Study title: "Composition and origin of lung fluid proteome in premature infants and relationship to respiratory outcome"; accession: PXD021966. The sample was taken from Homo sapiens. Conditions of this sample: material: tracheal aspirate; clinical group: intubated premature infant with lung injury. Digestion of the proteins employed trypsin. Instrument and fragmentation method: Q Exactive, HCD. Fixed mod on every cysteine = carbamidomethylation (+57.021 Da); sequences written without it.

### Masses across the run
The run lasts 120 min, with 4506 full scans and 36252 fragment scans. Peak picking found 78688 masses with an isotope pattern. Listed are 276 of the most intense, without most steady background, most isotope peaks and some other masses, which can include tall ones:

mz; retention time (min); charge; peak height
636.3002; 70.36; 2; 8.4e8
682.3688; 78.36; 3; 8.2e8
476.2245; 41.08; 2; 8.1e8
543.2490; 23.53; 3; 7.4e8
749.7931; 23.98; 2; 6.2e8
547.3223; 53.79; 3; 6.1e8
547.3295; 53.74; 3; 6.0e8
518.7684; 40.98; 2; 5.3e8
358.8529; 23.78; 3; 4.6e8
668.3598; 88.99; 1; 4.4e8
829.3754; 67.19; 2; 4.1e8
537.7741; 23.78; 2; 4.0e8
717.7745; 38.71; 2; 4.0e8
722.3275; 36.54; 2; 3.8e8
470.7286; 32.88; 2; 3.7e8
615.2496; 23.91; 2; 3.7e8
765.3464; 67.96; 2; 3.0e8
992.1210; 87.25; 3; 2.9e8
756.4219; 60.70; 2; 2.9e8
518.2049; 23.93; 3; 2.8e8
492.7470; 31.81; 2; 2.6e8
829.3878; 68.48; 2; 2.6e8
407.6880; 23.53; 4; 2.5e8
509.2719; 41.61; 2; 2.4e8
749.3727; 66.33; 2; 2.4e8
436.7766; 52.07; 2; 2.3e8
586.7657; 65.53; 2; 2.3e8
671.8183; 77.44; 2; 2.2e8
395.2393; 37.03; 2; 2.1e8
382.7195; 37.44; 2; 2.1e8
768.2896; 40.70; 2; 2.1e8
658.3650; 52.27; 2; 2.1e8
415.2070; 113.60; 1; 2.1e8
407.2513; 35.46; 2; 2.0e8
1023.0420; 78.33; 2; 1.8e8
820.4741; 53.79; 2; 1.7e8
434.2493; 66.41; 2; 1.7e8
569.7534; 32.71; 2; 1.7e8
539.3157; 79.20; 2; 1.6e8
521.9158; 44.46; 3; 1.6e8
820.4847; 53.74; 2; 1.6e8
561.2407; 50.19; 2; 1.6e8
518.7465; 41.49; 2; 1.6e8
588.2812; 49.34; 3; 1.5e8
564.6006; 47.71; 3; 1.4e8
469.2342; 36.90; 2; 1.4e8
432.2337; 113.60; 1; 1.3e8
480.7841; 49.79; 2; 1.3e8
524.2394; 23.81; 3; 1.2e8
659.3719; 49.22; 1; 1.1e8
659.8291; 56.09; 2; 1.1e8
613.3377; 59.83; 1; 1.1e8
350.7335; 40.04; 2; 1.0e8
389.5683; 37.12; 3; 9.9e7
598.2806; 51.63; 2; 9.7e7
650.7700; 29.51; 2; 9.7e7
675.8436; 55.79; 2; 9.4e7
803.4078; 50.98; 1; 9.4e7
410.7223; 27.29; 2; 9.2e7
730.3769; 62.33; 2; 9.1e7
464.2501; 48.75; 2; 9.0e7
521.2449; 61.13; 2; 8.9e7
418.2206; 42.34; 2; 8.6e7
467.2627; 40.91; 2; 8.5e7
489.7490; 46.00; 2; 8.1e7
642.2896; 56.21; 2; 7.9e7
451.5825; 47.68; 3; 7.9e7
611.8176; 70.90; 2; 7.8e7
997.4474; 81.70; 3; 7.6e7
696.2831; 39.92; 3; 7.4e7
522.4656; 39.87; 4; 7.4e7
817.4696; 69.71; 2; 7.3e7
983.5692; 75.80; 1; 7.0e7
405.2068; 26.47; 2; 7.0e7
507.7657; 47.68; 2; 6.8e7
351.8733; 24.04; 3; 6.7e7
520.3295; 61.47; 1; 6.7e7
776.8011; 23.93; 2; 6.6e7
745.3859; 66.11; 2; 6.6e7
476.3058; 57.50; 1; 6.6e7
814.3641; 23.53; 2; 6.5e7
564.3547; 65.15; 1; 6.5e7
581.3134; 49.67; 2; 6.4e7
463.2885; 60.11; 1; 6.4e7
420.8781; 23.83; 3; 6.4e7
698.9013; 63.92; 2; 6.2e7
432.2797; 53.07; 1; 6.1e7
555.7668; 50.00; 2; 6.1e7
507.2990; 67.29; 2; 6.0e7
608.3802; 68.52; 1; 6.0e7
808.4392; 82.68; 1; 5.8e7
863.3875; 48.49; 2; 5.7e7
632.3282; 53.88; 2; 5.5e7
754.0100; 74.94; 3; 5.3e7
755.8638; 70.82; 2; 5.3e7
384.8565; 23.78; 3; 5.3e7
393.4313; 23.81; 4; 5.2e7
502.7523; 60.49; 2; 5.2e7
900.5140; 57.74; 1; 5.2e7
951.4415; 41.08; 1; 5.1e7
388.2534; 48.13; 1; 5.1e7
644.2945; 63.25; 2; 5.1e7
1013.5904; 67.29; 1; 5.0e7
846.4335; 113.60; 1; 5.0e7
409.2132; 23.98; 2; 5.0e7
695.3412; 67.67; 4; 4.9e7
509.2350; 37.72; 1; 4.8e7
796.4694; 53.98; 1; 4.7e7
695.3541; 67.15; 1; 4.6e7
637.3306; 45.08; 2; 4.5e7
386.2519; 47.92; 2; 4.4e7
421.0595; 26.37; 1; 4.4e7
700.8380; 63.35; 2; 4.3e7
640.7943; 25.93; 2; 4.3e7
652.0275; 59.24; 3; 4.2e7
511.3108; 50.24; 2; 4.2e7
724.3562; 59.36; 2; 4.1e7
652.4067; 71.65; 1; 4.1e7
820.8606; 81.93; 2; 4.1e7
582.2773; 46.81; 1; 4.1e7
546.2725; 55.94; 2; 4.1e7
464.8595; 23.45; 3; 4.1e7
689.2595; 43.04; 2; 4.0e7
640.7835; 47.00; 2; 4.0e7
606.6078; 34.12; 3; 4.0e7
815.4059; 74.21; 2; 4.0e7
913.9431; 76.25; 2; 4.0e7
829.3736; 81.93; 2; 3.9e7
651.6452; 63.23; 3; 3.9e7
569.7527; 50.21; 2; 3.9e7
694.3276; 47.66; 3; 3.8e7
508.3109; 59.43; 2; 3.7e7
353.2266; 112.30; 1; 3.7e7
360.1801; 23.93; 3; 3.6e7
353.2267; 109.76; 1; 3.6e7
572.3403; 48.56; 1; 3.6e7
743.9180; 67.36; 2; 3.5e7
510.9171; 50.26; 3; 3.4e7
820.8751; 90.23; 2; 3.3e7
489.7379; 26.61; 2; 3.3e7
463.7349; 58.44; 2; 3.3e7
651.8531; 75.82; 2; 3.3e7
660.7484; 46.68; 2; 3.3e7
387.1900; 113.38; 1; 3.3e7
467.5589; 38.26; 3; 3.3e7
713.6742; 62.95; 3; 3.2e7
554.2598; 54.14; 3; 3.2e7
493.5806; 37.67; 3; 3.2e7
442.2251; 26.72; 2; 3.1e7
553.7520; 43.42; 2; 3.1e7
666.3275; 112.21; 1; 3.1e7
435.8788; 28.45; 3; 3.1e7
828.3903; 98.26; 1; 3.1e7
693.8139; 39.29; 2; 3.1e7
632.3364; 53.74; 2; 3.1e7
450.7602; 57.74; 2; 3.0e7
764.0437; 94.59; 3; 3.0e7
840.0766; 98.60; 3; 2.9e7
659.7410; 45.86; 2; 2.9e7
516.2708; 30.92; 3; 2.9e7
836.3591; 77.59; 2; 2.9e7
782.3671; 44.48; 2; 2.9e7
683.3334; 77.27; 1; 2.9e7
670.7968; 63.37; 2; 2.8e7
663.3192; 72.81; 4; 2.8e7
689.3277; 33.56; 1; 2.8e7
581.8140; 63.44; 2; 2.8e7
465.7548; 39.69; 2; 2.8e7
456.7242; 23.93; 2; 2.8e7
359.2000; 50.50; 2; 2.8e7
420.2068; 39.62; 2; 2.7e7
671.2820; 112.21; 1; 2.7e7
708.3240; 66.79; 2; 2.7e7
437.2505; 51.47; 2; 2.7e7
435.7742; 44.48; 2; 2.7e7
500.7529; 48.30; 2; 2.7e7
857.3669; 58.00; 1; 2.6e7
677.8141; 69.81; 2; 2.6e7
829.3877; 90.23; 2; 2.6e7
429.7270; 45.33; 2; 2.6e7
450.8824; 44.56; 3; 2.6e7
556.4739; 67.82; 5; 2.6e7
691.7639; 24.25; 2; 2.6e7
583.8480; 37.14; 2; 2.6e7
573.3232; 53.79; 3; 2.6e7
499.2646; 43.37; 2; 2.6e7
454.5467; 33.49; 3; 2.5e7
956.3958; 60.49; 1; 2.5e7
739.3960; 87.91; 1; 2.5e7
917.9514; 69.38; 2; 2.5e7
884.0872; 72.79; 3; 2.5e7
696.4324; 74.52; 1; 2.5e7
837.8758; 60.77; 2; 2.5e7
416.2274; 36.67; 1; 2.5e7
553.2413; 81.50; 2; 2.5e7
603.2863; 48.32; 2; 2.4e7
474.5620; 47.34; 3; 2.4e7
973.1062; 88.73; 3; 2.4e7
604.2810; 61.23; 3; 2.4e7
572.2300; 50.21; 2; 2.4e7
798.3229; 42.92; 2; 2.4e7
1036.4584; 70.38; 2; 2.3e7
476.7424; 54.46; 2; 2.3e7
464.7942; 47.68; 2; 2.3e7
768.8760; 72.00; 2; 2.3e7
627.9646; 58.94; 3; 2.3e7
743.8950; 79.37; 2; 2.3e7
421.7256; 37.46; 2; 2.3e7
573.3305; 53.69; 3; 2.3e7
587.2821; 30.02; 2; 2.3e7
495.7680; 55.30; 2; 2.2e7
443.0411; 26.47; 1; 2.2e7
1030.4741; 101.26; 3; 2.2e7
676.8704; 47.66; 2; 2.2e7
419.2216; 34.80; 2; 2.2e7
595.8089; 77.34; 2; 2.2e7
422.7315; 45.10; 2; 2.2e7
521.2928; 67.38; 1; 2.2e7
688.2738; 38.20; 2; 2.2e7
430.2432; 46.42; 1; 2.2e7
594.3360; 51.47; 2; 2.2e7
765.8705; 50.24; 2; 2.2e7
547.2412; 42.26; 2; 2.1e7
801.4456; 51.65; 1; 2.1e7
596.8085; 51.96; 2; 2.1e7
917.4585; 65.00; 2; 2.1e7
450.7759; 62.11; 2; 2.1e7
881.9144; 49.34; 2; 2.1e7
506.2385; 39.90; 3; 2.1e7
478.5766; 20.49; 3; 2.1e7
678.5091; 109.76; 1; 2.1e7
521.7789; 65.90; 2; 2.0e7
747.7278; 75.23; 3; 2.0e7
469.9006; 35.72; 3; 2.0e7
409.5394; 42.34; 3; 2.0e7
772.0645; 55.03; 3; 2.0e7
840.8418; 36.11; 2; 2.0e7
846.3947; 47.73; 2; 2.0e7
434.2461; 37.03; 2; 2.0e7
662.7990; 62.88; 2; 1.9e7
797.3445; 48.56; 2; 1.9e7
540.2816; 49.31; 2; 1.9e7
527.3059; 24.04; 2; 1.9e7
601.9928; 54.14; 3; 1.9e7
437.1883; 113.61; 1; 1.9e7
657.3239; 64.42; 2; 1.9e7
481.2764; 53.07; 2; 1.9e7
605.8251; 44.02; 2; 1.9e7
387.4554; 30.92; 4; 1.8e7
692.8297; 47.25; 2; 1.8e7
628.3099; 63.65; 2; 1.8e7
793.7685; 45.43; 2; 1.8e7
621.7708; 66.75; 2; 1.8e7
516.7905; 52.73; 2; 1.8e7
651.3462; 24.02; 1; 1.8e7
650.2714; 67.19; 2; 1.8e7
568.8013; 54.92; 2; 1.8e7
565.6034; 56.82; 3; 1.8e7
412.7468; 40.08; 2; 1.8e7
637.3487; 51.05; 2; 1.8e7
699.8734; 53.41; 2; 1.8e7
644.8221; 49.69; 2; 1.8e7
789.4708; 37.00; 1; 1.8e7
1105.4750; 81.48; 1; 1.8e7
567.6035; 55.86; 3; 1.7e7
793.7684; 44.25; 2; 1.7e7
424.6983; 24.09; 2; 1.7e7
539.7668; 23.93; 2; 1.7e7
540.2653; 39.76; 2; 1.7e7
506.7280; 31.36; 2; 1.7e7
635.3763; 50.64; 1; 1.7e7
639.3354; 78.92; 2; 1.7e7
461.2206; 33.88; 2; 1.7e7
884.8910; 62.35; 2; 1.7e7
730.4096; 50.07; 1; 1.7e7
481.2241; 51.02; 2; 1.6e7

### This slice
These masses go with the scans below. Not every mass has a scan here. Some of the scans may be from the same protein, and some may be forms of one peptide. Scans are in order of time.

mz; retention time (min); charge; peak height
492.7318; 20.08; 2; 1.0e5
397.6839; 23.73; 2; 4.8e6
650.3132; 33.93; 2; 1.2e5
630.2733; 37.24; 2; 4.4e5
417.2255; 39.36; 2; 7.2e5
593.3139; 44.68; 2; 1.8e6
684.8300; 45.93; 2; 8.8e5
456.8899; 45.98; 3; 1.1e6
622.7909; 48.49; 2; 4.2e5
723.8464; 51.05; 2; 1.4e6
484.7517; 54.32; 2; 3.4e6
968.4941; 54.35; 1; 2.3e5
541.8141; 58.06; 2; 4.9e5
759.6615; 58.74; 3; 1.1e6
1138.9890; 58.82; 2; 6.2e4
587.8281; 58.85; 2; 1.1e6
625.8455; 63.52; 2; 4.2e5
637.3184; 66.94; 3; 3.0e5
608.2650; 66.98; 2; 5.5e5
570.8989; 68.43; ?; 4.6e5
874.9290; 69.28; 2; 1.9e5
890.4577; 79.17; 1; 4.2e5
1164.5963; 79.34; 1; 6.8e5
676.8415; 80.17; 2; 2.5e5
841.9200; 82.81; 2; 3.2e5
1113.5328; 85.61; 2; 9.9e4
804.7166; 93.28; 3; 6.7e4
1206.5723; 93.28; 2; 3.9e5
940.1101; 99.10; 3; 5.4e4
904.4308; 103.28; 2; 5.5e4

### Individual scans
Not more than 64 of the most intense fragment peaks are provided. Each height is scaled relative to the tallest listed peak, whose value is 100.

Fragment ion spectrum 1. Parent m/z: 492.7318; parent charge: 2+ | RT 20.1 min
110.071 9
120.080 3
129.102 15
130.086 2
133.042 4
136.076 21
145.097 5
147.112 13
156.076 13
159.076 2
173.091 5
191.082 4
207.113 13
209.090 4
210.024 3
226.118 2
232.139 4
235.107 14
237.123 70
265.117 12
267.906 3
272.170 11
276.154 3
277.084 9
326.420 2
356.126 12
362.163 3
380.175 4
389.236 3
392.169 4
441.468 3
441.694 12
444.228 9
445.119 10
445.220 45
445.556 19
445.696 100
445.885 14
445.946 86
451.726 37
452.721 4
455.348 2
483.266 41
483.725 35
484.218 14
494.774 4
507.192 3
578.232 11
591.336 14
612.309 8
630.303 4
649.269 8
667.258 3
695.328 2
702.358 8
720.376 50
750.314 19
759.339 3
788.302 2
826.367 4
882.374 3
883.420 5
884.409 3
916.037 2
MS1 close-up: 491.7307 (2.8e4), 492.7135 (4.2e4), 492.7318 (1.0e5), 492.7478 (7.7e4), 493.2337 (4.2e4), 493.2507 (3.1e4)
Best hit: QPM(+15.99)EPNPR
Conf.: tentative
Source protein: Myeloperoxidase (MPO, P05164), if the peptide is right
Peaks accounted for: y4 483.27; precursor-H2O++ 483.73; precursor-NH3++ 484.22; b3-NH3 356.13; y2 272.17; y5 612.31; b2-NH3 209.09; y6++ 380.18; y6 759.34; b2 226.12

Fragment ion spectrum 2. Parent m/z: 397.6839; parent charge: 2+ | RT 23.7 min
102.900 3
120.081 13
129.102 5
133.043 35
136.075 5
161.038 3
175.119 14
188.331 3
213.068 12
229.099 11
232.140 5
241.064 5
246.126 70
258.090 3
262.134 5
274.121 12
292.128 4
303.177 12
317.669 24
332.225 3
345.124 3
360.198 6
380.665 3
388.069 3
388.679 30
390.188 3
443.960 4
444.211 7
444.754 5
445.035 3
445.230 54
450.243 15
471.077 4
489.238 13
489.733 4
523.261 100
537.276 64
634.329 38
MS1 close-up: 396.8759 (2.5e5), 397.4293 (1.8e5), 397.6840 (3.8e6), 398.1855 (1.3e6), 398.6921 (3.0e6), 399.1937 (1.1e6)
Best hit: CIMSGAR
Conf.: fair
Source protein: Biotinidase (BTD, P43251), if the peptide is right
Peaks accounted for: a2 246.13; y6 634.33; a1 133.04; precursor-H2O++ 388.68; y6++ 317.67; y1 175.12; y3 303.18; b2 274.12

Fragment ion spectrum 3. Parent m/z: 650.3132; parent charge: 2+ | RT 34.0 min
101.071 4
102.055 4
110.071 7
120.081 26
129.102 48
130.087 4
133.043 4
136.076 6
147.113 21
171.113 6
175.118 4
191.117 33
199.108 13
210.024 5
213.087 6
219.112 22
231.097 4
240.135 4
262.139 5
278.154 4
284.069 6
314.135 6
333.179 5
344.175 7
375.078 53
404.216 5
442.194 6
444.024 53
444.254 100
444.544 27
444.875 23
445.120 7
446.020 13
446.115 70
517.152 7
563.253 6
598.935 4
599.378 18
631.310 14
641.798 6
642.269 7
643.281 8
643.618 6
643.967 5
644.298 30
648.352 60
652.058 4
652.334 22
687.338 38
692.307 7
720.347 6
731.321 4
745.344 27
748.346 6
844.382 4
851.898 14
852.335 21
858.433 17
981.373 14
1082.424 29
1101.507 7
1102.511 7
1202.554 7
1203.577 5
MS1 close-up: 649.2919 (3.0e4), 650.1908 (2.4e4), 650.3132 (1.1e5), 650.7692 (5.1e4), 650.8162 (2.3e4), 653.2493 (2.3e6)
Best hit: PTDQLTPDQER
Conf.: good
Source protein: Myeloperoxidase (MPO, P05164)
Peaks accounted for: y5 644.30; y6 745.34; y7 858.43; b2 199.11; y9 13C 1102.51; y9 1101.51; y10 1202.55; precursor-NH3++ 641.80; b3 314.14; b4 442.19; a2 171.11; y1 175.12; imm(Q) 101.07; imm(E) 102.06

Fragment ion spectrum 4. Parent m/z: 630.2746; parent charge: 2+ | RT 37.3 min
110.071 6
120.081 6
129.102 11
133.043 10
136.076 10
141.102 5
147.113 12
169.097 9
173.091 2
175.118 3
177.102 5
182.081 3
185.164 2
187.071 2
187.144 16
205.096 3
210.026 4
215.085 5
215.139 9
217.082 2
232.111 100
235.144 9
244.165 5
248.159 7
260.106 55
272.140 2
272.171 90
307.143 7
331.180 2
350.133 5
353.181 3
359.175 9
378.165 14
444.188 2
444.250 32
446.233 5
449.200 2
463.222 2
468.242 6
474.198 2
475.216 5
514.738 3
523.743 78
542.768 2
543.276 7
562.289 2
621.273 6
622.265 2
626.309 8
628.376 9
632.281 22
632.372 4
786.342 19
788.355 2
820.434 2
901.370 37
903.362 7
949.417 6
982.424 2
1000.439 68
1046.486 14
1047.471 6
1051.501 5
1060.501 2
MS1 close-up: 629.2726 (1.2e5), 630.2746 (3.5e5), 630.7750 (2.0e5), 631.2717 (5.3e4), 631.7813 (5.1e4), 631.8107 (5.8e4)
Best hit: CVVDCGTGYTK
Conf.: firm
Source protein: Actin-related protein 3 (ACTR3, P61158) (or a close relative)
Peaks accounted for: a2 232.11; y9 1000.44; b2 260.11; y8 901.37; y7 786.34; y1 147.11; y1-H2O 129.10; imm(Y) 136.08; a1 133.04; b3 359.18; y6 626.31; y2 248.16; y4 468.24; precursor-H2O++ 621.27; a3 331.18; b4 474.20; y9-H2O 982.42

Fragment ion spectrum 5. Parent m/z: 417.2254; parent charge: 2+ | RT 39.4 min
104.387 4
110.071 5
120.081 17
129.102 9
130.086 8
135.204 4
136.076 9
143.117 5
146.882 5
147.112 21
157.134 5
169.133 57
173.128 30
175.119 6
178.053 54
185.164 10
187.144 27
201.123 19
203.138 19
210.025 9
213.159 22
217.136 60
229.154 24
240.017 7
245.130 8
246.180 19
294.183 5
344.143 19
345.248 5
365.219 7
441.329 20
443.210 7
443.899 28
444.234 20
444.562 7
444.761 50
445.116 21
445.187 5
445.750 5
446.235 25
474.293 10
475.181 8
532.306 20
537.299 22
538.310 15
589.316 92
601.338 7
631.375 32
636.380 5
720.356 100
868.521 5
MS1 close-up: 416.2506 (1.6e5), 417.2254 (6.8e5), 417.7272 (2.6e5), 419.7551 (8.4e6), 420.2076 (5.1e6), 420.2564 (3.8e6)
Best hit: LMDEVVK
Conf.: firm
Source protein: Phosphoglycerate kinase 1 (PGK1, P00558)
Peaks accounted for: y6 720.36; y5 589.32; a2 217.14; y2-NH3 229.15; y1 147.11; DEV internal 344.14; y2 246.18; y4 474.29; y1-H2O 129.10; y1-NH3 130.09; MDEV internal 475.18; b2 245.13; DEVV internal 443.21; y3 345.25

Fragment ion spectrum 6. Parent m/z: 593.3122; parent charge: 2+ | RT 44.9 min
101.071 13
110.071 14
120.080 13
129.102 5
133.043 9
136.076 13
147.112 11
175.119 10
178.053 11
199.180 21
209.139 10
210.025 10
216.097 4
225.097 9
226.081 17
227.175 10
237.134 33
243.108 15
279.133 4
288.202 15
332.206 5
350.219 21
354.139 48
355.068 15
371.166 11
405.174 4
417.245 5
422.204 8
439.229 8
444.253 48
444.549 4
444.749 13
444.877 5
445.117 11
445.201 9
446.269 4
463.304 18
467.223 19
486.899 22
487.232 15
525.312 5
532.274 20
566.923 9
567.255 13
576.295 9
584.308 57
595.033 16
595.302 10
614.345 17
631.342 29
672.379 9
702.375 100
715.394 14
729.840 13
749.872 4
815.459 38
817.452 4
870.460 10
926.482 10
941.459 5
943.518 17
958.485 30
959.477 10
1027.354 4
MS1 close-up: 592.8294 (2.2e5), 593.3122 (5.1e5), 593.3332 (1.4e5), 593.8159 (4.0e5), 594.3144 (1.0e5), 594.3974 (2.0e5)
Best hit: QNQIAVDEIR
Conf.: firm
Source protein: Myeloperoxidase (MPO, P05164)
Peaks accounted for: y6 702.38; precursor-H2O++ 584.31; b3-NH3 354.14; y7 815.46; y5 631.34; y4 532.27; b4-NH3 467.22; y8 943.52; b2-NH3 226.08; b2 243.11; y2 288.20; a1 101.07; b3 371.17; y1 175.12; b2-H2O 225.10; y3 417.25

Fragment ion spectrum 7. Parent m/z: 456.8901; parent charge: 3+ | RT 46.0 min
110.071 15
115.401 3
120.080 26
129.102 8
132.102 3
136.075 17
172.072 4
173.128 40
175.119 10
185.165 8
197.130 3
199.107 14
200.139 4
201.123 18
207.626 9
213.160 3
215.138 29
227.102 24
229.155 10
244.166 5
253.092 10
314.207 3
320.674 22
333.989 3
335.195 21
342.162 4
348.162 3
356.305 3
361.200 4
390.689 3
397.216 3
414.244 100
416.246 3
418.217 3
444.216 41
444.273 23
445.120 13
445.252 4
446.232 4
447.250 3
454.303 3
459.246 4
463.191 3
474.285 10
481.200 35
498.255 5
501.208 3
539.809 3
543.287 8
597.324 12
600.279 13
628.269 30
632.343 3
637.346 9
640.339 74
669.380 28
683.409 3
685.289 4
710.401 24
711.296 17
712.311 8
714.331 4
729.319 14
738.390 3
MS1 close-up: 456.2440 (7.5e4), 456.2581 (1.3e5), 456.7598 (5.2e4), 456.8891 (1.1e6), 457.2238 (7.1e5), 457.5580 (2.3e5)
Best hit: HDLDFTPEPAAR
Conf.: firm
Source protein: Myeloperoxidase (MPO, P05164)
Peaks accounted for: y4 414.24; y6 640.34; b4 481.20; b5 628.27; imm(F) 120.08; PE internal 227.10; y6++ 320.67; imm(H) 110.07; b6 729.32; TP internal 199.11; a5 600.28; y1 175.12; b2 253.09; y4++ 207.63; y5 543.29; y4-NH3 397.22; b4-H2O 463.19; b3-H2O 348.16

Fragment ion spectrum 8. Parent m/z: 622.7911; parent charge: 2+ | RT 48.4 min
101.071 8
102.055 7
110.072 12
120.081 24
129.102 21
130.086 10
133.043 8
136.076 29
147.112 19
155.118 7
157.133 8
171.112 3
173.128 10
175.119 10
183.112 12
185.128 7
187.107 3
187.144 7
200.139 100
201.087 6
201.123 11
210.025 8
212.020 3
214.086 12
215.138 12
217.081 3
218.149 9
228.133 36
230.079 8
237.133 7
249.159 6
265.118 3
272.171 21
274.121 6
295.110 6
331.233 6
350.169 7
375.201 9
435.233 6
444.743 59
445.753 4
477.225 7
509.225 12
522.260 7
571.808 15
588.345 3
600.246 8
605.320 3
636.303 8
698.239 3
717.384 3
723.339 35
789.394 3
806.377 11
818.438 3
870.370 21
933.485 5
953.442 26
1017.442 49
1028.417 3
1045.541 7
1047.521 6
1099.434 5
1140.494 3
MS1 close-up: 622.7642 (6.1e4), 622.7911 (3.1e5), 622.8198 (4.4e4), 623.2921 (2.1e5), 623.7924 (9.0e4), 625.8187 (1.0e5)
Best hit: NIFM(+15.99)SNSYPR
Conf.: firm
Source protein: Myeloperoxidase (MPO, P05164)
Peaks accounted for: a2 200.14; y8 1017.44; b2 228.13; y6 723.34; imm(Y) 136.08; y8-CH4SO 953.44; imm(F) 120.08; y2 272.17; y7 870.37; y8++ 509.23; y7-CH4SO 806.38; y1 175.12; b3 375.20; y5 636.30; y8-CH4SO++ 477.23; y4 522.26; y3 435.23; FM(+15.99) internal 295.11

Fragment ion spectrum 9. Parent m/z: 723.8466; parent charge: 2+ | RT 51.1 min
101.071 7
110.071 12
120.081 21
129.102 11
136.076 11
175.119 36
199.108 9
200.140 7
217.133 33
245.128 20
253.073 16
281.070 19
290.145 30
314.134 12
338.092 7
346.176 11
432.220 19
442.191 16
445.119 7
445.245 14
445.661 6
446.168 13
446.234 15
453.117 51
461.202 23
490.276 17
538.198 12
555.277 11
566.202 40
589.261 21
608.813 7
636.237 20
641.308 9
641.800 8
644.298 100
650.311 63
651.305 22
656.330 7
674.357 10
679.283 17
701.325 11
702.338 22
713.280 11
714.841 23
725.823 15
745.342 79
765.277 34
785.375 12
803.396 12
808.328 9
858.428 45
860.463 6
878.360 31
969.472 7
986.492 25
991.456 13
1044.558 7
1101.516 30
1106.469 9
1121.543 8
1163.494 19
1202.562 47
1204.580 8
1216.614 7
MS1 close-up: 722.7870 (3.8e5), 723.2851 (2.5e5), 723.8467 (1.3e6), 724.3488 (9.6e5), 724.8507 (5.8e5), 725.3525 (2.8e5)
Compared with scan 3, the neutral mass is about 147.07 Da heavier. The peaks in common include scan 3's y1, y5, y6, y7, y9 and y10. Moved by the same mass: that scan's b2 to 346.18 (b3 here), b3 to 461.20 (b4 here), b4 to 589.26 (b5 here).
Best hit: FPTDQLTPDQER
Conf.: firm
Source protein: Myeloperoxidase (MPO, P05164)
Peaks accounted for: y5 644.30; y6 745.34; y11++ 650.31; y10 1202.56; y7 858.43; y1 175.12; a2 217.13; y9 1101.52; y8 986.49; precursor-H2O++ 714.84; b4 461.20; b6 702.34; b5 589.26; imm(F) 120.08; b2 245.13; y3 432.22; PTDQ internal 442.19; b7-H2O 785.38; PTD internal 314.13; b7 803.40; b3 346.18; PTDQL internal 555.28; y11-H2O++ 641.31; PT internal 199.11; y11-NH3++ 641.80; imm(Q) 101.07

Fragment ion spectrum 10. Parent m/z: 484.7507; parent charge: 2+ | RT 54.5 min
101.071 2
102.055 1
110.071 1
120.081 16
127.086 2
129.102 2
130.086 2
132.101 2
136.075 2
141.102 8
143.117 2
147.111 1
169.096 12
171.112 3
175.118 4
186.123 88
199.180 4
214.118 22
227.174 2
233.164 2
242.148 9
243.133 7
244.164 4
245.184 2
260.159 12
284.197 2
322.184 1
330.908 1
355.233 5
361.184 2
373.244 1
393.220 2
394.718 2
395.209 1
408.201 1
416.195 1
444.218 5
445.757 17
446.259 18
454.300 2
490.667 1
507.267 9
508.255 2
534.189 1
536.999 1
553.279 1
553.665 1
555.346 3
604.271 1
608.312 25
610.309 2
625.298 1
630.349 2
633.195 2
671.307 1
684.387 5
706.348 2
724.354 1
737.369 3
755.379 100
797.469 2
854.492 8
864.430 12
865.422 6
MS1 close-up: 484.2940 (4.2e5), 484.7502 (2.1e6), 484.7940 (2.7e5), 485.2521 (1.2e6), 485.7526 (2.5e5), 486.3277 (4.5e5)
Best hit: NVFTNAFR
Conf.: firm
Source protein: Myeloperoxidase (MPO, P05164)
Peaks accounted for: y6 755.38; a2 186.12; y5 608.31; b2 214.12; imm(F) 120.08; y4 507.27; b4-H2O 444.22; y1 175.12; y6-H2O 737.37; y3 393.22; b3 361.18; y2 322.18

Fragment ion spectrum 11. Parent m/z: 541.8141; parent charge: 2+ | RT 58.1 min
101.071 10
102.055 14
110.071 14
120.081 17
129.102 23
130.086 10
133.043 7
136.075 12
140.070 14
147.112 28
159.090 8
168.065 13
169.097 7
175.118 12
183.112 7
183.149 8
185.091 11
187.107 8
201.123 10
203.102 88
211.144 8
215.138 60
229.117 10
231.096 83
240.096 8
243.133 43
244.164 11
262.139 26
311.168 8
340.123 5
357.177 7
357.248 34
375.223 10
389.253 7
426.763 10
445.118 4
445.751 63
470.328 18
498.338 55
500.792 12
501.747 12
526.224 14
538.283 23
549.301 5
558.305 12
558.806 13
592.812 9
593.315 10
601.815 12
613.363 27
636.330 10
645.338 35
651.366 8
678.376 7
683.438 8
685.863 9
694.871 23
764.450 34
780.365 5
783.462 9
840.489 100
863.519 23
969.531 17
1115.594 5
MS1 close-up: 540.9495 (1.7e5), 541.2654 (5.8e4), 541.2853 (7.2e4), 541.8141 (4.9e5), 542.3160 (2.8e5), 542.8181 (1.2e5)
Best hit: LEGGIDPILR
Conf.: firm
Source protein: Myeloperoxidase (MPO, P05164)
Peaks accounted for: y8 840.49; a2 215.14; y4 498.34; b2 243.13; y5 613.36; y9 969.53; imm(E) 102.06; y1 175.12; y7 783.46; b4 357.18

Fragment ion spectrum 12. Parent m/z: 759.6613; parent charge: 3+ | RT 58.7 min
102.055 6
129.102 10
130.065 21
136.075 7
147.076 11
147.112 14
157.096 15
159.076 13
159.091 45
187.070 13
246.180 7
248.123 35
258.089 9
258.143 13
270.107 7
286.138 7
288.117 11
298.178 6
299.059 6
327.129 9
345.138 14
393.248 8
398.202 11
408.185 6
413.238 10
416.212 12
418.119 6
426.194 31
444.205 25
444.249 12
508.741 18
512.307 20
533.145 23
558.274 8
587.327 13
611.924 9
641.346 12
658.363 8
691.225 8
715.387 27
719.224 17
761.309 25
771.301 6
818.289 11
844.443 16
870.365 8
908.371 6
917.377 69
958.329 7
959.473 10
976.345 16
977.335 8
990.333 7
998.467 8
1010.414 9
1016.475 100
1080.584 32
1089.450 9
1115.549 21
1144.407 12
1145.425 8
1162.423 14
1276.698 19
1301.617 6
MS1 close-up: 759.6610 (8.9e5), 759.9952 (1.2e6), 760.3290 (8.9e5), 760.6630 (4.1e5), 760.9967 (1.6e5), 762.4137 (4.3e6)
Best hit: VGTGEPCCDWVGDEGAGHFVK
Conf.: firm
Source protein: 6-phosphogluconate dehydrogenase, decarboxylating (PGD, P52209)
Peaks accounted for: y10 1016.48; y16++ 917.38; imm(W) 159.09; b5-H2O 426.19; y7 715.39; b5 444.21; PCCD internal 533.15; y11 1115.55; y10++ 508.74; PCCDW internal 719.22; b9 976.35; b2 157.10; y1 147.11; GTGE internal 345.14; b10 1162.42; GE internal 187.07; b3 258.14; y5 587.33; GT internal 159.08; a5 416.21; b10-H2O 1144.41; PCCDWV internal 818.29; TGE internal 288.12; a2 129.10; y18++ 1010.41; y20++ 1089.45; PC internal 258.09; y10-H2O 998.47; y11++ 558.27; y6 658.36; y3 393.25; b9-H2O 958.33; y2 246.18; TGE-H2O internal 270.11; imm(E) 102.06; y16-H2O++ 908.37; PCC internal 418.12; y12 1301.62

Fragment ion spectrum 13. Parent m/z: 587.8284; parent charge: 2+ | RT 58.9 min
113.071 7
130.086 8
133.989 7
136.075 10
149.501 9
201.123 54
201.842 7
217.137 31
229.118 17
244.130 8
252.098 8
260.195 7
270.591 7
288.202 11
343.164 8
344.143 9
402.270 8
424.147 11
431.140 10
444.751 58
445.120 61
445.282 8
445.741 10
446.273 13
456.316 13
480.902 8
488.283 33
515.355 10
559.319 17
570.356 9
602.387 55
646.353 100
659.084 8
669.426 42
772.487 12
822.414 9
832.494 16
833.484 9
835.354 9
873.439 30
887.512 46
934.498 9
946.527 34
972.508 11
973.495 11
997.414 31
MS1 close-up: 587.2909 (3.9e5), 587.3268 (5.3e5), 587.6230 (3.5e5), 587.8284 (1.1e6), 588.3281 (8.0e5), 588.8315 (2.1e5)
Best hit: DINYVNPVIK
Conf.: firm
Source protein: Complement C5 (C5, P01031)
Peaks accounted for: a2 201.12; y6 669.43; y8 946.53; b2 229.12; y7 832.49; y4 456.32; imm(Y) 136.08; y5 570.36; b3 343.16; y1-NH3 130.09; y2 260.20

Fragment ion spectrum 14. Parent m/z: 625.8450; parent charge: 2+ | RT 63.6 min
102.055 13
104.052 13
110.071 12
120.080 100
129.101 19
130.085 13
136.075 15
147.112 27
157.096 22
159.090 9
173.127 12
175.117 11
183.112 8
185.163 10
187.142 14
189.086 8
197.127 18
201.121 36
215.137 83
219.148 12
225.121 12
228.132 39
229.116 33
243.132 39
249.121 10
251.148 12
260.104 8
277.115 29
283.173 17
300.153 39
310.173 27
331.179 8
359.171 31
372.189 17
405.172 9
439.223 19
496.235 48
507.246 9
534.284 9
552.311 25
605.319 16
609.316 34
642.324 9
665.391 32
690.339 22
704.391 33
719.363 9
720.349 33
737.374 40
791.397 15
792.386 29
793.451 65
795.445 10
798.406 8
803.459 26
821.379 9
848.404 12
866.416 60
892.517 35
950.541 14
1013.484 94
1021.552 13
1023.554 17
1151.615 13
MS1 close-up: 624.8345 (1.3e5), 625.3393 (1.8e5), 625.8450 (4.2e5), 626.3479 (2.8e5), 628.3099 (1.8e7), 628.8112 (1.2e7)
Best hit: VGAMVQIITYR
Conf.: firm
Source protein: Myeloperoxidase (MPO, P05164)
Peaks accounted for: y6 793.45; b3 228.13; y7 892.52; y5 665.39; b4 359.17; y4 552.31; b2 157.10; y3 439.22; a2 129.10; y8 1023.55; imm(Y) 136.08; imm(M) 104.05; y10 1151.62; y1 175.12; a4 331.18; GAM internal 260.10

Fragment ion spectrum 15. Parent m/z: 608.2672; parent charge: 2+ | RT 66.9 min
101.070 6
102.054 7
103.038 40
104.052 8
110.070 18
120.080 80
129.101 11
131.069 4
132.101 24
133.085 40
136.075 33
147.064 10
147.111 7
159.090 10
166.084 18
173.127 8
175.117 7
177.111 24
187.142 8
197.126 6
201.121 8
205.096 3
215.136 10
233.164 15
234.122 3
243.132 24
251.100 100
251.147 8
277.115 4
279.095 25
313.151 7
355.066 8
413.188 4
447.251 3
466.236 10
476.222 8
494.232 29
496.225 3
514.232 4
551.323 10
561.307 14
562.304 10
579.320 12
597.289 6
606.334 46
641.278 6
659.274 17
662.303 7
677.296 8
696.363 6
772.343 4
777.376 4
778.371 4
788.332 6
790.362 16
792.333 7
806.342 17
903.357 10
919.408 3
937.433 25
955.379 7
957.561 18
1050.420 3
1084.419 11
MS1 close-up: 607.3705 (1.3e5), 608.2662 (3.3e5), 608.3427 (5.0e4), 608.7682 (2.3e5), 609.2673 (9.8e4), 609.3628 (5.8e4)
Best hit: DYFGAHTYEL
Conf.: firm
Source protein: 6-phosphogluconate dehydrogenase, decarboxylating (PGD, P52209)
Peaks accounted for: a2 251.10; imm(F) 120.08; imm(Y) 136.08; y8 937.43; b2 279.10; y1 132.10; y2-H2O 243.13; imm(H) 110.07; y7 790.36; b9 1084.42; y5 662.30; b8 955.38; b7 792.33; imm(E) 102.05; y7-H2O 772.34; FGAH internal 413.19; y8-H2O 919.41; FG internal 205.10

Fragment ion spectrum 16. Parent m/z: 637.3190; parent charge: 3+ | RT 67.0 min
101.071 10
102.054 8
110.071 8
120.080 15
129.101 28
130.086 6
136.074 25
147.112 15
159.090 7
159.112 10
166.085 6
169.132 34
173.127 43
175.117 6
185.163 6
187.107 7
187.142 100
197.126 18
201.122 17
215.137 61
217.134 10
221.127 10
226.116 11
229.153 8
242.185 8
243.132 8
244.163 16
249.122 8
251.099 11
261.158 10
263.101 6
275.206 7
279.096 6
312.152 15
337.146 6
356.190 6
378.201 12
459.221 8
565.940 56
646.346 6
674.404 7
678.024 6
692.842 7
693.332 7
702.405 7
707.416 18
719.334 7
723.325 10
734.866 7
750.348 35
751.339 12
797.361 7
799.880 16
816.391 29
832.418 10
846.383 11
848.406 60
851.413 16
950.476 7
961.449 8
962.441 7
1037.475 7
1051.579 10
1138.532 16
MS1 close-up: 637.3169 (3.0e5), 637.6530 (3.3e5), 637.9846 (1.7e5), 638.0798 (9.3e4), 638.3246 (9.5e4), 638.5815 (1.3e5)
Best hit: TLPVDFVTADKFDENAK
Conf.: firm
Source protein: Phosphoglycerate kinase 1 (PGK1, P00558)
Peaks accounted for: a2 187.14; b2 215.14; y15++ 848.41; y15+++ 565.94; y13++ 750.35; y1-H2O 129.10; b2-H2O 197.13; y2-NH3 201.12; y7 851.41; y14++ 799.88; y10 1138.53; imm(F) 120.08; PVD internal 312.15; y1 147.11; y6 723.33; PVDF internal 459.22; imm(E) 102.05; y9 1037.48; DF internal 263.10; y1-NH3 130.09

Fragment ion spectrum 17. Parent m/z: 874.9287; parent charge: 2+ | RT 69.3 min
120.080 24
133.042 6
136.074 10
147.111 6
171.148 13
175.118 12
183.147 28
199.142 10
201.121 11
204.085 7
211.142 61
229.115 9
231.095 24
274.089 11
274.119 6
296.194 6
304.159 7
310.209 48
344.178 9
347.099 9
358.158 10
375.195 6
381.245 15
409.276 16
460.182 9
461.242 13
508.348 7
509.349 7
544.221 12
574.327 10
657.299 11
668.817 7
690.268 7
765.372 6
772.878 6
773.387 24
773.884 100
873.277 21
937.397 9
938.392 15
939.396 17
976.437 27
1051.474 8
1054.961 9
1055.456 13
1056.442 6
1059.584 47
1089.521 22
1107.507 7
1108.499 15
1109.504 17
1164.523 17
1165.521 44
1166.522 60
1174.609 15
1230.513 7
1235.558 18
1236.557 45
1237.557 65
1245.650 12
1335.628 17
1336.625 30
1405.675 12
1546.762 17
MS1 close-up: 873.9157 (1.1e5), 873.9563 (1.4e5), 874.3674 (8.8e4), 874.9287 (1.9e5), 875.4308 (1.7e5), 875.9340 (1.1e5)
Best hit: TEICADPQFIIGGATR
Conf.: firm
Source protein: Calpain-2 catalytic subunit (CAPN2, P17655)
Peaks accounted for: y10 1059.58; imm(F) 120.08; b2 231.10; y11 1174.61; y5 461.24; y1 175.12; y12 1245.65; y13 1405.68; y6 574.33; b3 344.18; b6 690.27; imm(C(cam)) 133.04

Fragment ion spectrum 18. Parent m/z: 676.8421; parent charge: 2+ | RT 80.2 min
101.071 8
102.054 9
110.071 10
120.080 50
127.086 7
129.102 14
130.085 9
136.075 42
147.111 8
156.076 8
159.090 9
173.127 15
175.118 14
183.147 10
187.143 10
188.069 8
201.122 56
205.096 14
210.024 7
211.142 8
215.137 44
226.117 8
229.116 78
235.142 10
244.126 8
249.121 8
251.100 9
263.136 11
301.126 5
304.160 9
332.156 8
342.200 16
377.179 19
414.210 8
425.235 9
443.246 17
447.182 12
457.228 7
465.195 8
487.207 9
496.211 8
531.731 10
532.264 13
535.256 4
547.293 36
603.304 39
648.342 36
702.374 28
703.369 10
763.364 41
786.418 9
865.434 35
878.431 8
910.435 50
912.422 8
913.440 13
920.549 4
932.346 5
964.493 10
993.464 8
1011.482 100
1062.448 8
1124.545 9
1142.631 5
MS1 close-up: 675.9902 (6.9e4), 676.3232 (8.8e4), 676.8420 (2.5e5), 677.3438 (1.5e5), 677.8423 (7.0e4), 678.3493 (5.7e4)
Best hit: DLITFDTPFAGR
Conf.: firm
Source protein: Biotinidase (BTD, P43251)
Peaks accounted for: y9 1011.48; b2 229.12; a2 201.12; imm(F) 120.08; y8 910.44; IT internal 215.14; y7 763.36; y6 648.34; y5 547.29; b4 443.25; b3 342.20; y1 175.12; IT-CO internal 187.14; b4-H2O 425.24; TFDT internal 465.20; y9-H2O 993.46; TF internal 249.12

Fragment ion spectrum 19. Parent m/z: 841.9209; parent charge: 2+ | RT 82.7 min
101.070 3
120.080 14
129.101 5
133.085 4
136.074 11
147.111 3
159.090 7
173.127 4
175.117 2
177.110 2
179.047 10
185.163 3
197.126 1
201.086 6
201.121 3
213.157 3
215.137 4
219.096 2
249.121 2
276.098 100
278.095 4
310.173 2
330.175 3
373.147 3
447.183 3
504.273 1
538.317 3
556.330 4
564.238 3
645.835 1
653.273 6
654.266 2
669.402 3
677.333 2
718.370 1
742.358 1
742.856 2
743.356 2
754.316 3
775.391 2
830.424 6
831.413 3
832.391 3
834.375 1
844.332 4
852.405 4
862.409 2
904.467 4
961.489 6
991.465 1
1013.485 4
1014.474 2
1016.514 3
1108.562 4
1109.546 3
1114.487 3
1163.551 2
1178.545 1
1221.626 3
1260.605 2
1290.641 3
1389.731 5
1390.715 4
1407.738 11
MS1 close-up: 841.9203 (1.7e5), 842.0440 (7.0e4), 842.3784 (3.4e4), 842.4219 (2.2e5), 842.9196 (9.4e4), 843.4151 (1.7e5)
Best hit: GLYGIKDDVFLSVPC
Conf.: fair
Source protein: L-lactate dehydrogenase A chain (LDHA, P00338), if the peptide is right
Peaks accounted for: y2 276.10; imm(F) 120.08; b13 1407.74; imm(Y) 136.07; y1 179.05; b9 961.49; b13-H2O 1389.73; b13-NH3 1390.72; LS-CO internal 173.13; b10 1108.56; LS internal 201.12; b5 504.27; VP internal 197.13; b12-H2O++ 645.84

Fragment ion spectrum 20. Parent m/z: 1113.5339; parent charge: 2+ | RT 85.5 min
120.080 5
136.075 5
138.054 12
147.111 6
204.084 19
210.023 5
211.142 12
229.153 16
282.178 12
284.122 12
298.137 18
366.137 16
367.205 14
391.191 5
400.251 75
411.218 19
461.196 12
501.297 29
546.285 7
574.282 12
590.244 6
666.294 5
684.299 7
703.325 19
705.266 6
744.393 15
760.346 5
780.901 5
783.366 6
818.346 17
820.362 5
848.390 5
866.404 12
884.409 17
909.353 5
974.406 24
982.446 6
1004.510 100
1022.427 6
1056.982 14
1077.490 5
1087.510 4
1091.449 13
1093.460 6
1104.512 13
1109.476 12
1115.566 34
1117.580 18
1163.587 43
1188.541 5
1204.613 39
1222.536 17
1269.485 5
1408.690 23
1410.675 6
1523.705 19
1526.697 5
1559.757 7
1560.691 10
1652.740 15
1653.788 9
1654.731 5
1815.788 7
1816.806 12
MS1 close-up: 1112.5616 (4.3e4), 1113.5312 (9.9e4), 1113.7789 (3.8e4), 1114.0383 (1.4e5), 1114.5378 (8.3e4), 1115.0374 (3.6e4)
Best hit: LPAEYEDGFSLPYGWTPGVK
Conf.: firm
Source protein: Myeloperoxidase (MPO, P05164)
Peaks accounted for: y9 1004.51; y4 400.25; y11 1204.61; y5 501.30; y13 1408.69; b4 411.22; b6 703.33; PAE internal 298.14; y10 1117.58; b7 818.35; b11 1222.54; y2-NH3 229.15; y7 744.39; y19++ 1056.98; precursor-H2O++ 1104.51; b10-H2O 1091.45; b10 1109.48; b3 282.18; b2 211.14; b5 574.28; PAEY internal 461.20; a5 546.29; b9 1022.43; PAEYED internal 705.27; y1 147.11; imm(Y) 136.08; imm(F) 120.08

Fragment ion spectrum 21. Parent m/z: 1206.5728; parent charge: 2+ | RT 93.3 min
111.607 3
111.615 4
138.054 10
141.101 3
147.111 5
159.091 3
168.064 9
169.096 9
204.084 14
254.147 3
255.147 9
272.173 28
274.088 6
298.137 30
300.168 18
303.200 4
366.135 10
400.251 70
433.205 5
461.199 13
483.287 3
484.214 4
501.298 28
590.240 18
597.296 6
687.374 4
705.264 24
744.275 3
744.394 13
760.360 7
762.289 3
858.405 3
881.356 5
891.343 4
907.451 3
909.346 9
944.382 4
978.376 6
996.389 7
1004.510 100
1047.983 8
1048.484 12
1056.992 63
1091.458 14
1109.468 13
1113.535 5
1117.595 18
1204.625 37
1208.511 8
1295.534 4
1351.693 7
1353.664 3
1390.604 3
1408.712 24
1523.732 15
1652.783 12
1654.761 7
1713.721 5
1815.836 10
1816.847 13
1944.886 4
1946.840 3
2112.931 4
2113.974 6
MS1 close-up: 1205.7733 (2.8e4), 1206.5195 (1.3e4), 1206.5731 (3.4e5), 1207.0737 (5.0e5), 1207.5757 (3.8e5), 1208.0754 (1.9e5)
Compared with scan 20, the neutral mass is about 186.08 Da heavier. Recurring here: that scan's y4, y5, y7, y9, y10, y11, y13 and y19++. Moved by the same mass: that scan's b4 to 597.30 (b5 here), b5 to 760.36 (b6 here), b9 to 1208.51 (b10 here), b10 to 1295.53 (b11 here).
Best hit: WLPAEYEDGFSLPYGWTPGVK
Conf.: firm
Source protein: Myeloperoxidase (MPO, P05164)
Peaks accounted for: y9 1004.51; y4 400.25; y19++ 1056.99; y11 1204.63; PAE internal 298.14; y5 501.30; a2 272.17; y13 1408.71; PAEYED internal 705.26; y10 1117.60; b2 300.17; PAEYE internal 590.24; y14 1523.73; PAEY internal 461.20; y16 13C 1816.85; y7 744.39; y15 1652.78; y19-NH3++ 1048.48; y16 1815.84; PA internal 169.10; b10 1208.51; y19-H2O++ 1047.98; y12 1351.69; b6 760.36; b5 597.30; y1 147.11; y20++ 1113.54; y17 1944.89; y6 687.37; b11 1295.53; y3 303.20; PA-CO internal 141.10; b12-H2O 1390.60; y5-H2O 483.29; imm(W) 159.09; y8 907.45; PGV internal 254.15

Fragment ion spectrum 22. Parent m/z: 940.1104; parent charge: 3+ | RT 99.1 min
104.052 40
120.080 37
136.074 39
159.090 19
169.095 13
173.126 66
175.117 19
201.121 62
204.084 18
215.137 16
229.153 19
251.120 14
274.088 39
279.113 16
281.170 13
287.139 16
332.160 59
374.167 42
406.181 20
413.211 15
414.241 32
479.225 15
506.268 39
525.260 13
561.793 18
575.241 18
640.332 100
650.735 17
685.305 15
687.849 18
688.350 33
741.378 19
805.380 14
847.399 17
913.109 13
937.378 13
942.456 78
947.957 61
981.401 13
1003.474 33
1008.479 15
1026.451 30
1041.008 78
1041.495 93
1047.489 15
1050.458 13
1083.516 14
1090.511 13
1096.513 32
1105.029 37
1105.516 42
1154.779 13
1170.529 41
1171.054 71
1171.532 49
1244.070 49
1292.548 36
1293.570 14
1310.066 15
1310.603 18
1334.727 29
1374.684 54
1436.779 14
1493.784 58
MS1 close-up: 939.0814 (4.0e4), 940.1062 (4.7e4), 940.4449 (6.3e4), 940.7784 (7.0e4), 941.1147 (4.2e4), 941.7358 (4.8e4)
Against scan 7, this peptide measures about 1449.66 Da heavier. Shared peaks include scan 7's y1, y4 and y6.
Best hit: SLMFMQWGQLLDHDLDFTPEPAAR
Conf.: good
Source protein: Myeloperoxidase (MPO, P05164)
Peaks accounted for: y6 640.33; y18++ 1041.01; a2 173.13; b2 201.12; y17++ 947.96; b3 332.16; y21++ 1244.07; y20++ 1170.53; imm(M) 104.05; imm(F) 120.08; y19++ 1105.03; y9 1003.47; y19-NH3++ 1096.51; y4 414.24; y1 175.12; y7 741.38; imm(W) 159.09; b4 479.23

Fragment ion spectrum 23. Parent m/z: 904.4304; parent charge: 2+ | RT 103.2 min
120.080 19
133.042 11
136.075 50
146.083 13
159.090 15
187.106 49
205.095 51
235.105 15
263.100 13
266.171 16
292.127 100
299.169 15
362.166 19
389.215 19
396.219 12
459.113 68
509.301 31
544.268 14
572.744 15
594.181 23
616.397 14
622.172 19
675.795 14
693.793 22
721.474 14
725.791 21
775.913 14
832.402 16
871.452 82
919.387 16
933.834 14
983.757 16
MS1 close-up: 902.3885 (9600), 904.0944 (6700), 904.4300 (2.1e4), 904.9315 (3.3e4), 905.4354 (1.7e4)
Best hit: DFVNCSTLPALNLASW
Conf.: good
Source protein: Myeloperoxidase (MPO, P05164)
Peaks accounted for: y2 292.13; y8 871.45; y1 205.10; PALNL internal 509.30; b3 362.17; imm(F) 120.08; b8-H2O 919.39; a2 235.11; ALN internal 299.17; imm(W) 159.09; b2 263.10; PALN internal 396.22; imm(C(cam)) 133.04

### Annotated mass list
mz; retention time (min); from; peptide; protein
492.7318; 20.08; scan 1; QPM(+15.99)EPNPR (uncertain); MPO, if the peptide is right
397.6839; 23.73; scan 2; CIMSGAR (uncertain); BTD, if the peptide is right
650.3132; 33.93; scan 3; PTDQLTPDQER; MPO
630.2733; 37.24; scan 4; CVVDCGTGYTK; ACTR3 (or a close relative)
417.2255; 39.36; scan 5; LMDEVVK; PGK1
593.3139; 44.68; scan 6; QNQIAVDEIR; MPO
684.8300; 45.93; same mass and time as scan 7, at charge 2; HDLDFTPEPAAR; MPO
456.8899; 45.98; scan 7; HDLDFTPEPAAR; MPO
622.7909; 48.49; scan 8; NIFM(+15.99)SNSYPR; MPO
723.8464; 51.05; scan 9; FPTDQLTPDQER; MPO
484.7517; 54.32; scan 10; NVFTNAFR; MPO
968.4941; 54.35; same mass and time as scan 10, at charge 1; NVFTNAFR; MPO
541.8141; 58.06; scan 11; LEGGIDPILR; MPO
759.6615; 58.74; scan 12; VGTGEPCCDWVGDEGAGHFVK; PGD
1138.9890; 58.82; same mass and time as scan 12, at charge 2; VGTGEPCCDWVGDEGAGHFVK; PGD
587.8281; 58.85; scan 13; DINYVNPVIK; C5
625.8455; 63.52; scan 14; VGAMVQIITYR; MPO
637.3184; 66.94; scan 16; TLPVDFVTADKFDENAK; PGK1
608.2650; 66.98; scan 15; DYFGAHTYEL; PGD
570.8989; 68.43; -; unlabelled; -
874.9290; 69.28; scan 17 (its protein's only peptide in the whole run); TEICADPQFIIGGATR; CAPN2 (rests on one peptide)
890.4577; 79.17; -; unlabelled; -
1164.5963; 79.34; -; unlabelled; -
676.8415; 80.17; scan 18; DLITFDTPFAGR; BTD
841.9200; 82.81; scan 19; GLYGIKDDVFLSVPC (uncertain); LDHA, if the peptide is right
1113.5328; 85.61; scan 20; LPAEYEDGFSLPYGWTPGVK; MPO
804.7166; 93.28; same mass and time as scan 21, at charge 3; WLPAEYEDGFSLPYGWTPGVK; MPO
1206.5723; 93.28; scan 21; WLPAEYEDGFSLPYGWTPGVK; MPO
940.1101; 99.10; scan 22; SLMFMQWGQLLDHDLDFTPEPAAR; MPO
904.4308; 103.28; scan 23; DFVNCSTLPALNLASW; MPO

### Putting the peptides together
- Scans 3, 6, 7, 8, 9, 10, 11, 14, 20, 21, 22 and 23: 12 peptides of Myeloperoxidase (MPO, P05164). These scans cover residues 198-218, 237-272, 450-460, 492-499, 539-548, 560-569 and 716-741 of its 745 residues. Scan 1 may belong here too.
- Scans 5 and 16: 2 peptides of Phosphoglycerate kinase 1 (PGK1, P00558). These scans cover residues 281-297 and 355-361 of its 417 residues.
- Scans 12 and 15: 2 peptides of 6-phosphogluconate dehydrogenase, decarboxylating (PGD, P52209). These scans cover residues 164-184 and 448-457 of its 483 residues.